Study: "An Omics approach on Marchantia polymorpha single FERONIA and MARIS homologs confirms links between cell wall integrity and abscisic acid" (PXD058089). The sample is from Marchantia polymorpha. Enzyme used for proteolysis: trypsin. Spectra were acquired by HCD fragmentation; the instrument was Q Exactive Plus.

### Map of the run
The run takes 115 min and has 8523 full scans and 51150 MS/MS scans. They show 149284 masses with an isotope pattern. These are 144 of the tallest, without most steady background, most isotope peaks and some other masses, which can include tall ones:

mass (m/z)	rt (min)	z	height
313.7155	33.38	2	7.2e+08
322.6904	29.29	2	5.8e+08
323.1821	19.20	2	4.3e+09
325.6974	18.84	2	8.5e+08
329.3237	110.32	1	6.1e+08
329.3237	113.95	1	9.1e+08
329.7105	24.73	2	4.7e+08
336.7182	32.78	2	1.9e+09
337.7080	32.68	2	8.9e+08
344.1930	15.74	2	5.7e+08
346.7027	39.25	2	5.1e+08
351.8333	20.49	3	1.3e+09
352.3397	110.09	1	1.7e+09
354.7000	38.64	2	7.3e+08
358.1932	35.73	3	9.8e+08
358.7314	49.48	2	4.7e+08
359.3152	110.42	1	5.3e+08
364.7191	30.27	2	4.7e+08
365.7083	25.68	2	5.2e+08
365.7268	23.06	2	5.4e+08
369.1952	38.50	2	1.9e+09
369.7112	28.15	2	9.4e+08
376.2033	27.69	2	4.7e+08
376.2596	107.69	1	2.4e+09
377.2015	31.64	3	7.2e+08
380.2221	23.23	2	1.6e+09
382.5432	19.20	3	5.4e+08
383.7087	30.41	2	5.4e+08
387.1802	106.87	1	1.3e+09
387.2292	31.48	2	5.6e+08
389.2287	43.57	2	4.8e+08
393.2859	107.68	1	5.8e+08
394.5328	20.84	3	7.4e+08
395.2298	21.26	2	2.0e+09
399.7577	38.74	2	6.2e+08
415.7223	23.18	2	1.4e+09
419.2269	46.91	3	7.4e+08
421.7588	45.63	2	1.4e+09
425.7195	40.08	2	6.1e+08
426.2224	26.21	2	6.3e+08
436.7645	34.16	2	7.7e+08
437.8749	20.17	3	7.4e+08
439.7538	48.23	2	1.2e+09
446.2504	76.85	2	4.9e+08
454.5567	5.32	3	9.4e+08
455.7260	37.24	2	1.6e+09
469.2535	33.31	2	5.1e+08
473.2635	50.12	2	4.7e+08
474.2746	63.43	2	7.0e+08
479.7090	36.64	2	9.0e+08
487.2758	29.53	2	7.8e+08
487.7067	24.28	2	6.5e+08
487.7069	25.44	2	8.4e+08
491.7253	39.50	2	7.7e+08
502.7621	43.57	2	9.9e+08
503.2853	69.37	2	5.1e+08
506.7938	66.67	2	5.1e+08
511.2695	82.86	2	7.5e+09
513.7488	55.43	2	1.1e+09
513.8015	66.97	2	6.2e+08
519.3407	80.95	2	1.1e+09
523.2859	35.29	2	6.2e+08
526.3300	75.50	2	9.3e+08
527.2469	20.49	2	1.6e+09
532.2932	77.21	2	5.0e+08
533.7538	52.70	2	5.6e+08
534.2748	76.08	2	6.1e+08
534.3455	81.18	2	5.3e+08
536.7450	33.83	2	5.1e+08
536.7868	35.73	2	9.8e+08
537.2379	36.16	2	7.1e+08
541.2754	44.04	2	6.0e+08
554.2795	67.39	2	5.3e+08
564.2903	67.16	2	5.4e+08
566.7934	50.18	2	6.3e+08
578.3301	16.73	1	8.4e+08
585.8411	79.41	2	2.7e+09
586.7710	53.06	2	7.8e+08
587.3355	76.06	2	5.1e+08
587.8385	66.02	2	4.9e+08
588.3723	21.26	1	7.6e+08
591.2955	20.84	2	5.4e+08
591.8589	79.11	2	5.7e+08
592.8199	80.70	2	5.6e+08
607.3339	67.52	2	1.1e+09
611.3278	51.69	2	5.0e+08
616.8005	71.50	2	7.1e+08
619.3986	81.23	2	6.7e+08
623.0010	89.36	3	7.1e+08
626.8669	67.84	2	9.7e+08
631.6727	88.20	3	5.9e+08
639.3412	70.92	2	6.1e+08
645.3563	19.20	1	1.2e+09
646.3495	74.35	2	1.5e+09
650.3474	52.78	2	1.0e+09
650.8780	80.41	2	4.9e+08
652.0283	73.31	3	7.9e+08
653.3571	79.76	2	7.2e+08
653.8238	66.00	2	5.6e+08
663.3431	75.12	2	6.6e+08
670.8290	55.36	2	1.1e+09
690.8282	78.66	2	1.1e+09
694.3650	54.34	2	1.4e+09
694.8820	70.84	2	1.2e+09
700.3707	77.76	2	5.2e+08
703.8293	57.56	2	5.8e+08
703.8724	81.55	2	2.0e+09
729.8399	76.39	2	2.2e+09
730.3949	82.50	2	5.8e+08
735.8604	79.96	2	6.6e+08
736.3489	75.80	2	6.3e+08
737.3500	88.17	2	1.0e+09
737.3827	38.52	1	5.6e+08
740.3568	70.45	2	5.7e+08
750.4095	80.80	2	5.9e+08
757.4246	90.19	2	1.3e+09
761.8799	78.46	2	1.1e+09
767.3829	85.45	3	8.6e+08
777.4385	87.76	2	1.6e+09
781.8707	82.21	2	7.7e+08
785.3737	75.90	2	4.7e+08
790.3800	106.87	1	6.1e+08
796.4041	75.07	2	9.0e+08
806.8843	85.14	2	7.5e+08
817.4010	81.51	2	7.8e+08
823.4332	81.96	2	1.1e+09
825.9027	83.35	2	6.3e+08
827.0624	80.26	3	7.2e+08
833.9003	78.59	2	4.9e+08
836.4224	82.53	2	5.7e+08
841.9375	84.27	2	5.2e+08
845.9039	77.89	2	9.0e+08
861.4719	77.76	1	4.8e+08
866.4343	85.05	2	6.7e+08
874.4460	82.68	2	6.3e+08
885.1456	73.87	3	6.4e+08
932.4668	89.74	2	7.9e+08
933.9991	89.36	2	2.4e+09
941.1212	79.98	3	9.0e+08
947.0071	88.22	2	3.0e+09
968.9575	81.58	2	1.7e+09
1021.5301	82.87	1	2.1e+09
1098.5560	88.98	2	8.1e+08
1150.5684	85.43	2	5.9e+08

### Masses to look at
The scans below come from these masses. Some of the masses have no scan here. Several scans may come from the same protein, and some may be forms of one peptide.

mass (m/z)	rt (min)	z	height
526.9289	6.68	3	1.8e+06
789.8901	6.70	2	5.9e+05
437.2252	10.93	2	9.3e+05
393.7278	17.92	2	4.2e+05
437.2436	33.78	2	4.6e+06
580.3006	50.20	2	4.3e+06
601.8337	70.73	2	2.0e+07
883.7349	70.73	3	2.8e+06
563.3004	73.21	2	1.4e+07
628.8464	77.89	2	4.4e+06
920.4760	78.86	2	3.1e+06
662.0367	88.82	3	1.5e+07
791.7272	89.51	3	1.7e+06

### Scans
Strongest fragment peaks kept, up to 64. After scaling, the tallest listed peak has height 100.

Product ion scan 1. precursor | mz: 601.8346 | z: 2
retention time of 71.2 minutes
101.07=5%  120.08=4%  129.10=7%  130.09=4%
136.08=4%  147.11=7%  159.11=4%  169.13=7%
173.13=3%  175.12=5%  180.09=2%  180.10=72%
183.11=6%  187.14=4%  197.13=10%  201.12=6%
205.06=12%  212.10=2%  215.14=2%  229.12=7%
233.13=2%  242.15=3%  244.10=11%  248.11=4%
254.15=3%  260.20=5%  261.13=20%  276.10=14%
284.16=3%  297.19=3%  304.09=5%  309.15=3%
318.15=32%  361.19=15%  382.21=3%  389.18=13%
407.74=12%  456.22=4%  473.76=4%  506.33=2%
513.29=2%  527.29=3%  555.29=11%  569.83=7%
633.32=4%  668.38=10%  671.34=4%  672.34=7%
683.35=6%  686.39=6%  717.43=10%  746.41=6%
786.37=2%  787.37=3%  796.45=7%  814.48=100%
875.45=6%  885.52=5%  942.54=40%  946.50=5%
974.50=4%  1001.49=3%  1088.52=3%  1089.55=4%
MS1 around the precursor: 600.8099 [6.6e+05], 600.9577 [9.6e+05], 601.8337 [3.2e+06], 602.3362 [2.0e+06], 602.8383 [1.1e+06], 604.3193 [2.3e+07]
Peak labels: 147.11 y1 +K, 260.20 y2 +I, 506.33 y4 +FV, 717.43 y6 +PN, 814.48 y7 +P, 407.74 y7 2+, 885.52 y8 +A, 942.54 y9 +G, 261.13 b2 +LM(+15.99), 318.15 b3 +G, 389.18 b4 +A, 129.10 y1-H2O, 130.09 y1-NH3, 197.13 b2-CH4SO, 254.15 b3-CH4SO, 233.13 a2, 361.19 a4, 569.83 parent-CH4SO 2+, 205.06 internal M(+15.99)G, 212.10 internal PN, 276.10 internal M(+15.99)GA, 309.15 internal PPN, 456.22 internal PPNF, 555.29 internal PPNFV, 668.38 internal PPNFVI, 120.08 imm(F)
First choice: LM(+15.99)GAPPNFVIK
Chance of being right: 99%
Protein: Proteasome subunit beta (AXG93_402s1200, A0A176WC47)

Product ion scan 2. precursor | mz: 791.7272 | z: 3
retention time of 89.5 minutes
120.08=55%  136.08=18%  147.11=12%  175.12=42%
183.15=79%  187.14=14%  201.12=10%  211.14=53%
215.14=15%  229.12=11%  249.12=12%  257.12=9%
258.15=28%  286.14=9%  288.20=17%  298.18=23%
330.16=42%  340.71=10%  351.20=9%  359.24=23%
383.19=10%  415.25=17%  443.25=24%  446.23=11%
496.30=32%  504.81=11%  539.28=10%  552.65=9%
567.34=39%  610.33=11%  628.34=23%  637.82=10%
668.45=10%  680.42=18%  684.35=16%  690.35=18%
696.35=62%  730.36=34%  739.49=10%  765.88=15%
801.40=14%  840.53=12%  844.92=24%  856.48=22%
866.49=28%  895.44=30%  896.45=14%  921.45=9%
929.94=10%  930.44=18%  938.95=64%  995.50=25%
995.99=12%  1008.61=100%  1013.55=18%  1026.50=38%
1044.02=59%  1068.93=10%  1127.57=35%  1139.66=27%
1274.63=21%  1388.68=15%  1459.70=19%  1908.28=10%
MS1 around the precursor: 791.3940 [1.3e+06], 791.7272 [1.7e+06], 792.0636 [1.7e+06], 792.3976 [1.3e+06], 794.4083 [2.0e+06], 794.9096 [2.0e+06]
Peak labels: 175.12 y1 +R, 288.20 y2 +L, 359.24 y3 +A, 496.30 y4 +H, 567.34 y5 +A, 680.42 y6 +L, 340.71 y6 2+, 866.49 y8 +GE, 1127.57 y10 +TC(+57.02), 1274.63 y11 +F, 637.82 y11 2+, 1388.68 y12 +N, 1459.70 y13 +A, 730.36 y13 2+, 765.88 y14 2+ +A, 801.40 y15 2+ +A, 844.92 y16 2+ +S, 895.44 y17 2+ +T, 938.95 y18 2+ +S, 995.50 y19 2+ +L, 1044.02 y20 2+ +P, 696.35 y20 3+, 286.14 b3 +N(+0.98)GI, 383.19 b4 +P, 684.35 b7 +LST, 929.94 y18-H2O 2+, 930.44 y18-NH3 2+, 258.15 a3, 183.15 internal IP-CO, 201.12 internal LS, 211.14 internal IP, 249.12 internal FT, 257.12 internal AAN, 298.18 internal PLS, 120.08 imm(F)
First choice: N(+0.98)GIPLSTSAAANFTC(+57.02)GELAHALR isolated at M+1
Chance of being right: 90%
Protein: Proteasome subunit beta (AXG93_402s1200, A0A176WC47)

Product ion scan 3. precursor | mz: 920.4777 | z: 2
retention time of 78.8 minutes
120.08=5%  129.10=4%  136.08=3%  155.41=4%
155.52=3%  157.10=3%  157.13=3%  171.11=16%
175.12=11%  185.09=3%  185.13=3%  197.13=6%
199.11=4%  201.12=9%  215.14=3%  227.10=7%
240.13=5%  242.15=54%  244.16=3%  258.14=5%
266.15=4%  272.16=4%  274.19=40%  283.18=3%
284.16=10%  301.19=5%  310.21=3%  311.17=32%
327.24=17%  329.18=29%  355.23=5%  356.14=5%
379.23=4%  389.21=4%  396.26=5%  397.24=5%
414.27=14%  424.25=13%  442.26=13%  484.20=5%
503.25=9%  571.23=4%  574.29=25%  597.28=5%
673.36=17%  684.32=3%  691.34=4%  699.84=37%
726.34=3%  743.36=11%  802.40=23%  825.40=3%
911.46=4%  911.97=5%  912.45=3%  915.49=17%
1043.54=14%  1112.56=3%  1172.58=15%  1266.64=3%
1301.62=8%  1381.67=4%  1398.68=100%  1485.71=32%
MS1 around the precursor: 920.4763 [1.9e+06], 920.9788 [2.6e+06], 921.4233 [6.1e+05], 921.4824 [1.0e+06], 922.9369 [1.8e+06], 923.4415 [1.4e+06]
Peak labels: 175.12 y1 +R, 274.19 y2 +V, 389.21 y3 +D, 503.25 y4 +N, 574.29 y5 +A, 673.36 y6 +V, 802.40 y7 +E, 915.49 y8 +L, 1043.54 y9 +Q, 1172.58 y10 +E, 1301.62 y11 +E, 1398.68 y12 +P, 699.84 y12 2+, 1485.71 y13 +S, 743.36 y13 2+, 171.11 b2 +LG, 242.15 b3 +A, 355.23 b4 +L, 442.26 b5 +S, 1266.64 b12, 691.34 y12-NH3 2+, 424.25 b5-H2O, 327.24 a4, 414.27 a5, 911.46 parent-H2O 2+, 157.10 internal SP-CO, 157.13 internal AL-CO, 185.09 internal SP, 185.13 internal AL, 199.11 internal PE-CO, 201.12 internal LS, 227.10 internal PE, 272.16 internal ALS, 329.18 internal GALS, 356.14 internal PEE, 484.20 internal PEEQ, 597.28 internal PEEQL
First choice: LGALSPEEQLEVANDVR
Chance of being right: 99%
Protein: Allene oxide synthase (Mp_3g21350, A0AAF6B376)

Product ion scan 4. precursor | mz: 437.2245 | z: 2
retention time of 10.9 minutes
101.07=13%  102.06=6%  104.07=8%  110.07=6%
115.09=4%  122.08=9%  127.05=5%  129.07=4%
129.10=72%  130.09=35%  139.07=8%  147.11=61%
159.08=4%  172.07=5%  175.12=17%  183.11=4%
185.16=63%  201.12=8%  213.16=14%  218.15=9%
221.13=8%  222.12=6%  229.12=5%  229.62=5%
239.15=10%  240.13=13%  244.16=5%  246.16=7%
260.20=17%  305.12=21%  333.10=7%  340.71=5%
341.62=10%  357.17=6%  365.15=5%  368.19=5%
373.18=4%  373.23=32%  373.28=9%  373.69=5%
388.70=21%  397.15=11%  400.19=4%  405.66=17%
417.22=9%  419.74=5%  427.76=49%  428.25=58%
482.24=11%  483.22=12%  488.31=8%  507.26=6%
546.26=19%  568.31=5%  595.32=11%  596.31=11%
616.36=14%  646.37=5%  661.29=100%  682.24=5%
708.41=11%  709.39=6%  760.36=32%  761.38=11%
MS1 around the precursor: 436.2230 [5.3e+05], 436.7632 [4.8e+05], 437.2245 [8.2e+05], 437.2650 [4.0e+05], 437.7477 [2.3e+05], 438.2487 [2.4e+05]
Peak labels: 175.12 y1 +R, 246.16 y2 +A, 417.22 y4 +NG, 546.26 y5 +E, 661.29 y6 +D, 760.36 y7 +V, 213.16 b2 +IV, 400.19 y4-NH3, 185.16 a2, 102.06 imm(E)
First choice: IVDENGAR
Chance of being right: 99%
Protein: Proteasome subunit beta (AXG93_402s1200, A0A176WC47)

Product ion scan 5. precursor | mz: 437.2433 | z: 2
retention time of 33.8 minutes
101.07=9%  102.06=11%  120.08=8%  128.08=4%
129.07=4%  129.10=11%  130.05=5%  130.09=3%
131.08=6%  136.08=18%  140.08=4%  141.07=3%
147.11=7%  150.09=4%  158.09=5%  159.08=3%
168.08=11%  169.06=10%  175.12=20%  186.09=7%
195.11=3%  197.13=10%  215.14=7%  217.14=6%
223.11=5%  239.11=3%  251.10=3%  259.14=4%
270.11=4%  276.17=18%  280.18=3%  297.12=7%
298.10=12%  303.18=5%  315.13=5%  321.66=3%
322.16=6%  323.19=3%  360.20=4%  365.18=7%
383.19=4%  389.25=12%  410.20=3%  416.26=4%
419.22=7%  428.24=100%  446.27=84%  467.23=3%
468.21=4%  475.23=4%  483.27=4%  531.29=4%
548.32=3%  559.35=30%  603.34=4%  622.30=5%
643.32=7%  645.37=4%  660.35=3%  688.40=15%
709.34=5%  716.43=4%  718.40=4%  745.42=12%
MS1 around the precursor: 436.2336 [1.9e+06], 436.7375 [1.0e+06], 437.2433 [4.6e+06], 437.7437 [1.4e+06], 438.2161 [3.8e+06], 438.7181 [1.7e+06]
Peak labels: 175.12 y1 +R, 276.17 y2 +T, 389.25 y3 +L, 446.27 y4 +G, 559.35 y5 +L, 280.18 y5 2+, 688.40 y6 +E, 745.42 y7 +G, 186.09 b2 +QG, 315.13 b3 +E, 259.14 y2-NH3, 168.08 b2-H2O, 169.06 b2-NH3, 297.12 b3-H2O, 298.10 b3-NH3, 410.20 b4-H2O, 467.23 b5-H2O, 101.07 a1, 158.09 a2, 428.24 parent-H2O 2+, 197.13 internal LT-H2O, 215.14 internal LT, 102.06 imm(E)
First choice: QGELGLTR
Chance of being right: 99%
Protein: Helicase ATP-binding domain-containing protein (AXG93_868s1320, A0A176VK41)

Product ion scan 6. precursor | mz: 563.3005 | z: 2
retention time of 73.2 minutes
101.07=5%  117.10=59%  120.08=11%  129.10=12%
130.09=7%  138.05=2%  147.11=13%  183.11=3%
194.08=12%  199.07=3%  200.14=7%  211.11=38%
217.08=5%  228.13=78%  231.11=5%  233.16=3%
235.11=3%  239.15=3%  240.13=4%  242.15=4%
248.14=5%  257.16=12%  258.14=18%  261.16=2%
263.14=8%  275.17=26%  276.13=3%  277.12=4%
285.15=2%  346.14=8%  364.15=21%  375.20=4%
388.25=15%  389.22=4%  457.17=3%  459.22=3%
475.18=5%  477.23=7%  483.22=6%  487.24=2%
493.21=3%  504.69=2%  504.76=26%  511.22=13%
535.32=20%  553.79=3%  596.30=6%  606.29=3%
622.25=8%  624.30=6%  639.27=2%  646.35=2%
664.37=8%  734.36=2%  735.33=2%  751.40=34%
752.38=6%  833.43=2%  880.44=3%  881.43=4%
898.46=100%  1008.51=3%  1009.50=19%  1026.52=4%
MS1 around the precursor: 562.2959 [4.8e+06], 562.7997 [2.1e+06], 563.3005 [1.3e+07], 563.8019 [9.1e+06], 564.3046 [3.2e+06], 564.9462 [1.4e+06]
Peak labels: 147.11 y1 +K, 275.17 y2 +Q, 388.25 y3 +I, 535.32 y4 +F, 664.37 y5 +E, 751.40 y6 +S, 898.46 y7 +F, 1026.52 y8 +Q, 228.13 b2 +VQ, 375.20 b3 +F, 129.10 y1-H2O, 130.09 y1-NH3, 257.16 y2-H2O, 258.14 y2-NH3, 646.35 y5-H2O, 881.43 y7-NH3, 1008.51 y8-H2O, 1009.50 y8-NH3, 504.76 y8-H2O 2+, 211.11 b2-NH3, 200.14 a2, 199.07 internal SE-H2O, 217.08 internal SE, 233.16 internal FI-CO, 235.11 internal FS, 242.15 internal IQ, 248.14 internal QF-CO, 261.16 internal FI, 276.13 internal QF, 277.12 internal EF, 346.14 internal FSE-H2O, 364.15 internal FSE, 389.22 internal FIQ, 477.23 internal SEFI, 511.22 internal FSEF, 101.07 imm(Q), 120.08 imm(F)
First choice: VQFSEFIQK
Chance of being right: 99%
Protein: Proteasome subunit beta (AXG93_402s1200, A0A176WC47)

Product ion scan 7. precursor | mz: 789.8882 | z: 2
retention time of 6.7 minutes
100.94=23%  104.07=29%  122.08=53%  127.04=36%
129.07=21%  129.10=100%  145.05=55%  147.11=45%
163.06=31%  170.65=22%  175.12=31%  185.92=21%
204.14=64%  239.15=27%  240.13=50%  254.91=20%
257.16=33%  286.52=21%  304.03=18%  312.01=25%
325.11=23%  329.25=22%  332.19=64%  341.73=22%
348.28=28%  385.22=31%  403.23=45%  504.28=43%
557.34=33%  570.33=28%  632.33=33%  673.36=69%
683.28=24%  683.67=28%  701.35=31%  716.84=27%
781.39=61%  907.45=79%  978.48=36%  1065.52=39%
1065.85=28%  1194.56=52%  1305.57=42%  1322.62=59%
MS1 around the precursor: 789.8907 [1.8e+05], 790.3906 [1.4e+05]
Peak labels: 147.11 y1 +K, 204.14 y2 +G, 332.19 y4 +GA, 403.23 y5 +A, 504.28 y6 +T, 632.33 y8 +GA, 907.45 y11 +STS, 978.48 y12 +A, 1065.52 y13 +S, 1194.56 y14 +E, 1322.62 y15 +Q, 257.16 b2 +KQ, 385.22 b3 +Q, 716.84 b16 2+, 129.10 y1-H2O, 701.35 y9-H2O, 1305.57 y15-NH3, 239.15 b2-H2O, 240.13 b2-NH3, 781.39 parent-NH3 2+, 129.07 internal GA
First choice: KQQESASTSGATAGAGK
Chance of being right: 99%
Protein: Signal recognition particle 19 kDa protein (AXG93_2601s1080, A0A176VVA1)

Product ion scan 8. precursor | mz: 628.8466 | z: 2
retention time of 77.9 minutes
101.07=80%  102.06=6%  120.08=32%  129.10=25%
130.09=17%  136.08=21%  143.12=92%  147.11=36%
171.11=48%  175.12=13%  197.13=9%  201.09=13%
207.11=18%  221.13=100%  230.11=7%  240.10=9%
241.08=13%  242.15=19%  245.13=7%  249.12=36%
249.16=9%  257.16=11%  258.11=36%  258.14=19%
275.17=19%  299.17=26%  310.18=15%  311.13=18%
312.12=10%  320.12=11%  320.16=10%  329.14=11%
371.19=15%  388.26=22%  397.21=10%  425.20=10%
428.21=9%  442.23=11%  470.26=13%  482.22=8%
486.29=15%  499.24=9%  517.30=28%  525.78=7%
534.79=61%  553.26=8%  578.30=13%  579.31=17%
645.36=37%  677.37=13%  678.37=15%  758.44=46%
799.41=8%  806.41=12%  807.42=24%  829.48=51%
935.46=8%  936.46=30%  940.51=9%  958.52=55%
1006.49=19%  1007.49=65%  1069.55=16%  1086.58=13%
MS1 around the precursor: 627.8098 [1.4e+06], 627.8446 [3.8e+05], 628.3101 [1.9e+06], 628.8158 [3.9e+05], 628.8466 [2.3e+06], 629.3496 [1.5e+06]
Peak labels: 147.11 y1 +K, 275.17 y2 +Q, 388.26 y3 +L, 517.30 y4 +E, 645.36 y5 +Q, 758.44 y6 +L, 829.48 y7 +A, 958.52 y8 +E, 1086.58 y9 +Q, 171.11 b2 +GL, 299.17 b3 +Q, 428.21 b4 +E, 129.10 y1-H2O, 130.09 y1-NH3, 257.16 y2-H2O, 258.14 y2-NH3, 940.51 y8-H2O, 1069.55 y9-NH3, 534.79 y9-H2O 2+, 482.22 b5-NH3, 143.12 a2, 201.09 internal EA, 230.11 internal QE-CO, 240.10 internal QE-H2O, 242.15 internal LQ, 258.11 internal QE, 311.13 internal QEA-H2O, 329.14 internal QEA, 371.19 internal LQE, 442.23 internal LQEA, 101.07 imm(Q), 102.06 imm(E)
First choice: GLQEALQELQK
Chance of being right: 99%
Protein: Helicase ATP-binding domain-containing protein (AXG93_868s1320, A0A176VK41)

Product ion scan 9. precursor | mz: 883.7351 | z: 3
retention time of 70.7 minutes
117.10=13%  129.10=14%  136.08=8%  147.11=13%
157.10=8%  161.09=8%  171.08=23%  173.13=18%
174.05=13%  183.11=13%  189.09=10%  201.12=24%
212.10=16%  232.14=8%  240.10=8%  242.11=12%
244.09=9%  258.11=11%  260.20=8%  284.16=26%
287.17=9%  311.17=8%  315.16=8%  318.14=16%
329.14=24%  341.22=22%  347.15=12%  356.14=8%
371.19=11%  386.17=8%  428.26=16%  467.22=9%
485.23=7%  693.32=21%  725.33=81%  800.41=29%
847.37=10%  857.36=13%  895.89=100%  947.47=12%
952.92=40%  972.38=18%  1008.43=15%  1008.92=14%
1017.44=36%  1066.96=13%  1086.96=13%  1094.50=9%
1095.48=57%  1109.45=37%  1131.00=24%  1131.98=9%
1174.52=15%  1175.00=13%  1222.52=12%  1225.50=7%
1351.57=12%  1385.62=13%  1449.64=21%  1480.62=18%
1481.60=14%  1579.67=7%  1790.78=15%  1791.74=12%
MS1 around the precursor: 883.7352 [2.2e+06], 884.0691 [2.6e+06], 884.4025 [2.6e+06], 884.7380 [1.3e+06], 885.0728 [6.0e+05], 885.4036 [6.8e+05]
Peak labels: 147.11 y1 +K, 260.20 y2 +L, 857.36 y6, 972.38 y7 +D, 1109.45 y8 +H, 1222.52 y9 +I, 1351.57 y10 +E, 1480.62 y11 +E, 1579.67 y12 +V, 847.37 y13 2+ +N, 1790.78 y14 +P, 895.89 y14 2+, 952.92 y15 2+ +N, 1017.44 y16 2+ +E, 1066.96 y17 2+ +V, 1095.48 y18 2+ +G, 1131.00 y19 2+ +A, 1174.52 y20 2+ +S, 201.12 b2 +IS, 129.10 y1-H2O, 1008.43 y16-H2O 2+, 1008.92 y16-NH3 2+, 1086.96 y18-NH3 2+, 183.11 b2-H2O, 284.16 b3-H2O, 371.19 b4-H2O, 173.13 a2, 157.10 internal GV, 161.09 internal ST-CO, 171.08 internal ST-H2O, 189.09 internal ST, 212.10 internal NP, 244.09 internal EN, 311.17 internal PNV, 315.16 internal SAGV, 347.15 internal STSA, 136.08 imm(Y)
First choice: ISTSAGVENPNVEEIHDC(+57.02)C(+57.02)NYLK
Chance of being right: 99%
Protein: Signal recognition particle 19 kDa protein (AXG93_2601s1080, A0A176VVA1)

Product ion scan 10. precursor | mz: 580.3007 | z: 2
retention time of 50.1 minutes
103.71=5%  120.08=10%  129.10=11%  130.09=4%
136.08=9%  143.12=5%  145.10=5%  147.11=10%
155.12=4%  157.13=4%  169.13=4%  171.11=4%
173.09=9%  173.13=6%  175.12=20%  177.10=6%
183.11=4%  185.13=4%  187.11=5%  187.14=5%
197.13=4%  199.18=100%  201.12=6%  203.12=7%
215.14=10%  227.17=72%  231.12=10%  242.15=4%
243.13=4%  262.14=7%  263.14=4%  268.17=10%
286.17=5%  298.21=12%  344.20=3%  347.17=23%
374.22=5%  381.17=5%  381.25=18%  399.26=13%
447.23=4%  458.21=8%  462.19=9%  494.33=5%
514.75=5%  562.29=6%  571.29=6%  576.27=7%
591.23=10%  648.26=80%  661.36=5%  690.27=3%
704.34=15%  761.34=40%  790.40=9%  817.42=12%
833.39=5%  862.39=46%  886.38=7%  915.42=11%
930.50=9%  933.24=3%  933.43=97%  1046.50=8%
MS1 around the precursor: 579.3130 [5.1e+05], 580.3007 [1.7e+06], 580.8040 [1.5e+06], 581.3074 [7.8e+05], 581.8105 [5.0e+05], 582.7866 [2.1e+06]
Peak labels: 175.12 y1 +R, 347.17 y3 +GD, 462.19 y4 +N(+0.98), 591.23 y5 +E, 648.26 y6 +G, 761.34 y7 +I, 381.17 y7 2+, 862.39 y8 +T, 933.43 y9 +A, 1046.50 y10 +L, 227.17 b2 +LL, 298.21 b3 +A, 399.26 b4 +T, 915.42 y9-H2O, 458.21 y9-H2O 2+, 514.75 y10-H2O 2+, 381.25 b4-H2O, 494.33 b5-H2O, 199.18 a2, 571.29 parent-H2O 2+, 143.12 internal IG-CO, 145.10 internal AT-CO, 157.13 internal LA-CO, 171.11 internal IG, 173.09 internal AT, 185.13 internal LA, 187.14 internal TI-CO, 197.13 internal TI-H2O, 215.14 internal TI, 268.17 internal LAT-H2O, 286.17 internal LAT
First choice: LLATIGEN(+0.98)GDR
Chance of being right: 99%
Protein: Proteasome subunit beta (AXG93_402s1200, A0A176WC47)

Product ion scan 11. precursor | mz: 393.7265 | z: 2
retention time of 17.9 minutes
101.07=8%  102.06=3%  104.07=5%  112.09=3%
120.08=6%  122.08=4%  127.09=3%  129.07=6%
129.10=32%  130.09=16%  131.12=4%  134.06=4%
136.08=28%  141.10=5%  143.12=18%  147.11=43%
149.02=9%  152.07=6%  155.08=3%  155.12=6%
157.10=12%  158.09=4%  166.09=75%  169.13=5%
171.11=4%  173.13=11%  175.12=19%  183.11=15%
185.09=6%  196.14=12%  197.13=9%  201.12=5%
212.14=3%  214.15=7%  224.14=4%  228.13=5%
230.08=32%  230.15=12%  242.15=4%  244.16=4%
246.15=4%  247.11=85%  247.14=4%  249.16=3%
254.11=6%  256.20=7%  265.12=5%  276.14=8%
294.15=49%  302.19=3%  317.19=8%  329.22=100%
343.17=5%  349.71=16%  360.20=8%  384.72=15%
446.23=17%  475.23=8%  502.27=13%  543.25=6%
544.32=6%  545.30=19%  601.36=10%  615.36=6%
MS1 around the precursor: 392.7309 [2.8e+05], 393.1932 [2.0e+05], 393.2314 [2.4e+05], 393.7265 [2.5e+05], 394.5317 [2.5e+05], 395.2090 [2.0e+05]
Peak labels: 175.12 y1 +R, 246.15 y2 +A, 317.19 y3 +A, 446.23 y4 +E, 545.30 y5 +V, 242.15 b2 +QI, 158.09 y1-NH3, 224.14 b2-H2O, 101.07 a1, 214.15 a2, 384.72 parent-H2O 2+, 102.06 imm(E), 112.09 imm(R-NH3)
First choice: QIVEAAR
Chance of being right: 90%
Protein: Amine oxidase domain-containing protein (Mp_1g19580, A0AAF6ARY5)

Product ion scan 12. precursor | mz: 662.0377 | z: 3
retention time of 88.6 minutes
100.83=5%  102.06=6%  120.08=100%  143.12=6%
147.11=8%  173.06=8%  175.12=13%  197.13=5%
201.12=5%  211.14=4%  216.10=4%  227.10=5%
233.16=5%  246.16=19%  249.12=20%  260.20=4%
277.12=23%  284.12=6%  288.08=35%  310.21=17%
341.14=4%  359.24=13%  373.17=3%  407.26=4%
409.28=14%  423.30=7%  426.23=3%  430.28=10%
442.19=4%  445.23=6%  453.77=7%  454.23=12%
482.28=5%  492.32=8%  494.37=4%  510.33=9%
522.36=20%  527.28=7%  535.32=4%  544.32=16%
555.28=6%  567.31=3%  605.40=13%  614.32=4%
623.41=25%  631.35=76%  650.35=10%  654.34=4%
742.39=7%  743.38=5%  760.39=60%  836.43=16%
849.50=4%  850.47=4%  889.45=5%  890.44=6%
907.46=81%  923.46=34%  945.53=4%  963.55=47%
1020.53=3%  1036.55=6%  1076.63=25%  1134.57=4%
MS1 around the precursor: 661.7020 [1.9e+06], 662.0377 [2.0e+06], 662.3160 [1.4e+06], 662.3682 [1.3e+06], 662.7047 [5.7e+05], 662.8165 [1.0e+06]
Peak labels: -
First choice: unidentified

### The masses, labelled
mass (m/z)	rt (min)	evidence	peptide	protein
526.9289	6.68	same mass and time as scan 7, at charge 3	KQQESASTSGATAGAGK	Signal recognition particle 19 kDa protein (A0A176VVA1)
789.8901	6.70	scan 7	KQQESASTSGATAGAGK	Signal recognition particle 19 kDa protein (A0A176VVA1)
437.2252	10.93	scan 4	IVDENGAR	Proteasome subunit beta (A0A176WC47)
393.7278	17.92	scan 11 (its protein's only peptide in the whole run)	QIVEAAR	Amine oxidase domain-containing protein (A0AAF6ARY5) (rests on one peptide)
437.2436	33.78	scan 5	QGELGLTR	Helicase ATP-binding domain-containing protein (A0A176VK41)
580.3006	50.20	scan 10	LLATIGEN(+0.98)GDR	Proteasome subunit beta (A0A176WC47)
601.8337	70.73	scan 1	LM(+15.99)GAPPNFVIK	Proteasome subunit beta (A0A176WC47)
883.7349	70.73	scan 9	ISTSAGVENPNVEEIHDC(+57.02)C(+57.02)NYLK	Signal recognition particle 19 kDa protein (A0A176VVA1)
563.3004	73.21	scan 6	VQFSEFIQK	Proteasome subunit beta (A0A176WC47)
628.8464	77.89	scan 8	GLQEALQELQK	Helicase ATP-binding domain-containing protein (A0A176VK41)
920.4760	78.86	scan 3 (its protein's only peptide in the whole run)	LGALSPEEQLEVANDVR	Allene oxide synthase (A0AAF6B376) (rests on one peptide)
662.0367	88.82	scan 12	unknown	-
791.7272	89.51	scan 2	N(+0.98)GIPLSTSAAANFTC(+57.02)GELAHALR isolated at M+1	Proteasome subunit beta (A0A176WC47)

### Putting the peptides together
- Scans 1, 2, 4, 6 and 10: 5 peptides of Proteasome subunit beta (AXG93_402s1200, A0A176WC47). These scans cover residues 43-62, 71-93 and 170-188 of its 219 residues.
- Scans 5 and 8: 2 peptides of Helicase ATP-binding domain-containing protein (AXG93_868s1320, A0A176VK41). These scans cover residues 271-281 and 318-325 of its 1022 residues.
- Scans 7 and 9: 2 peptides of Signal recognition particle 19 kDa protein (AXG93_2601s1080, A0A176VVA1). These scans cover residues 33-55 and 115-131 of its 140 residues.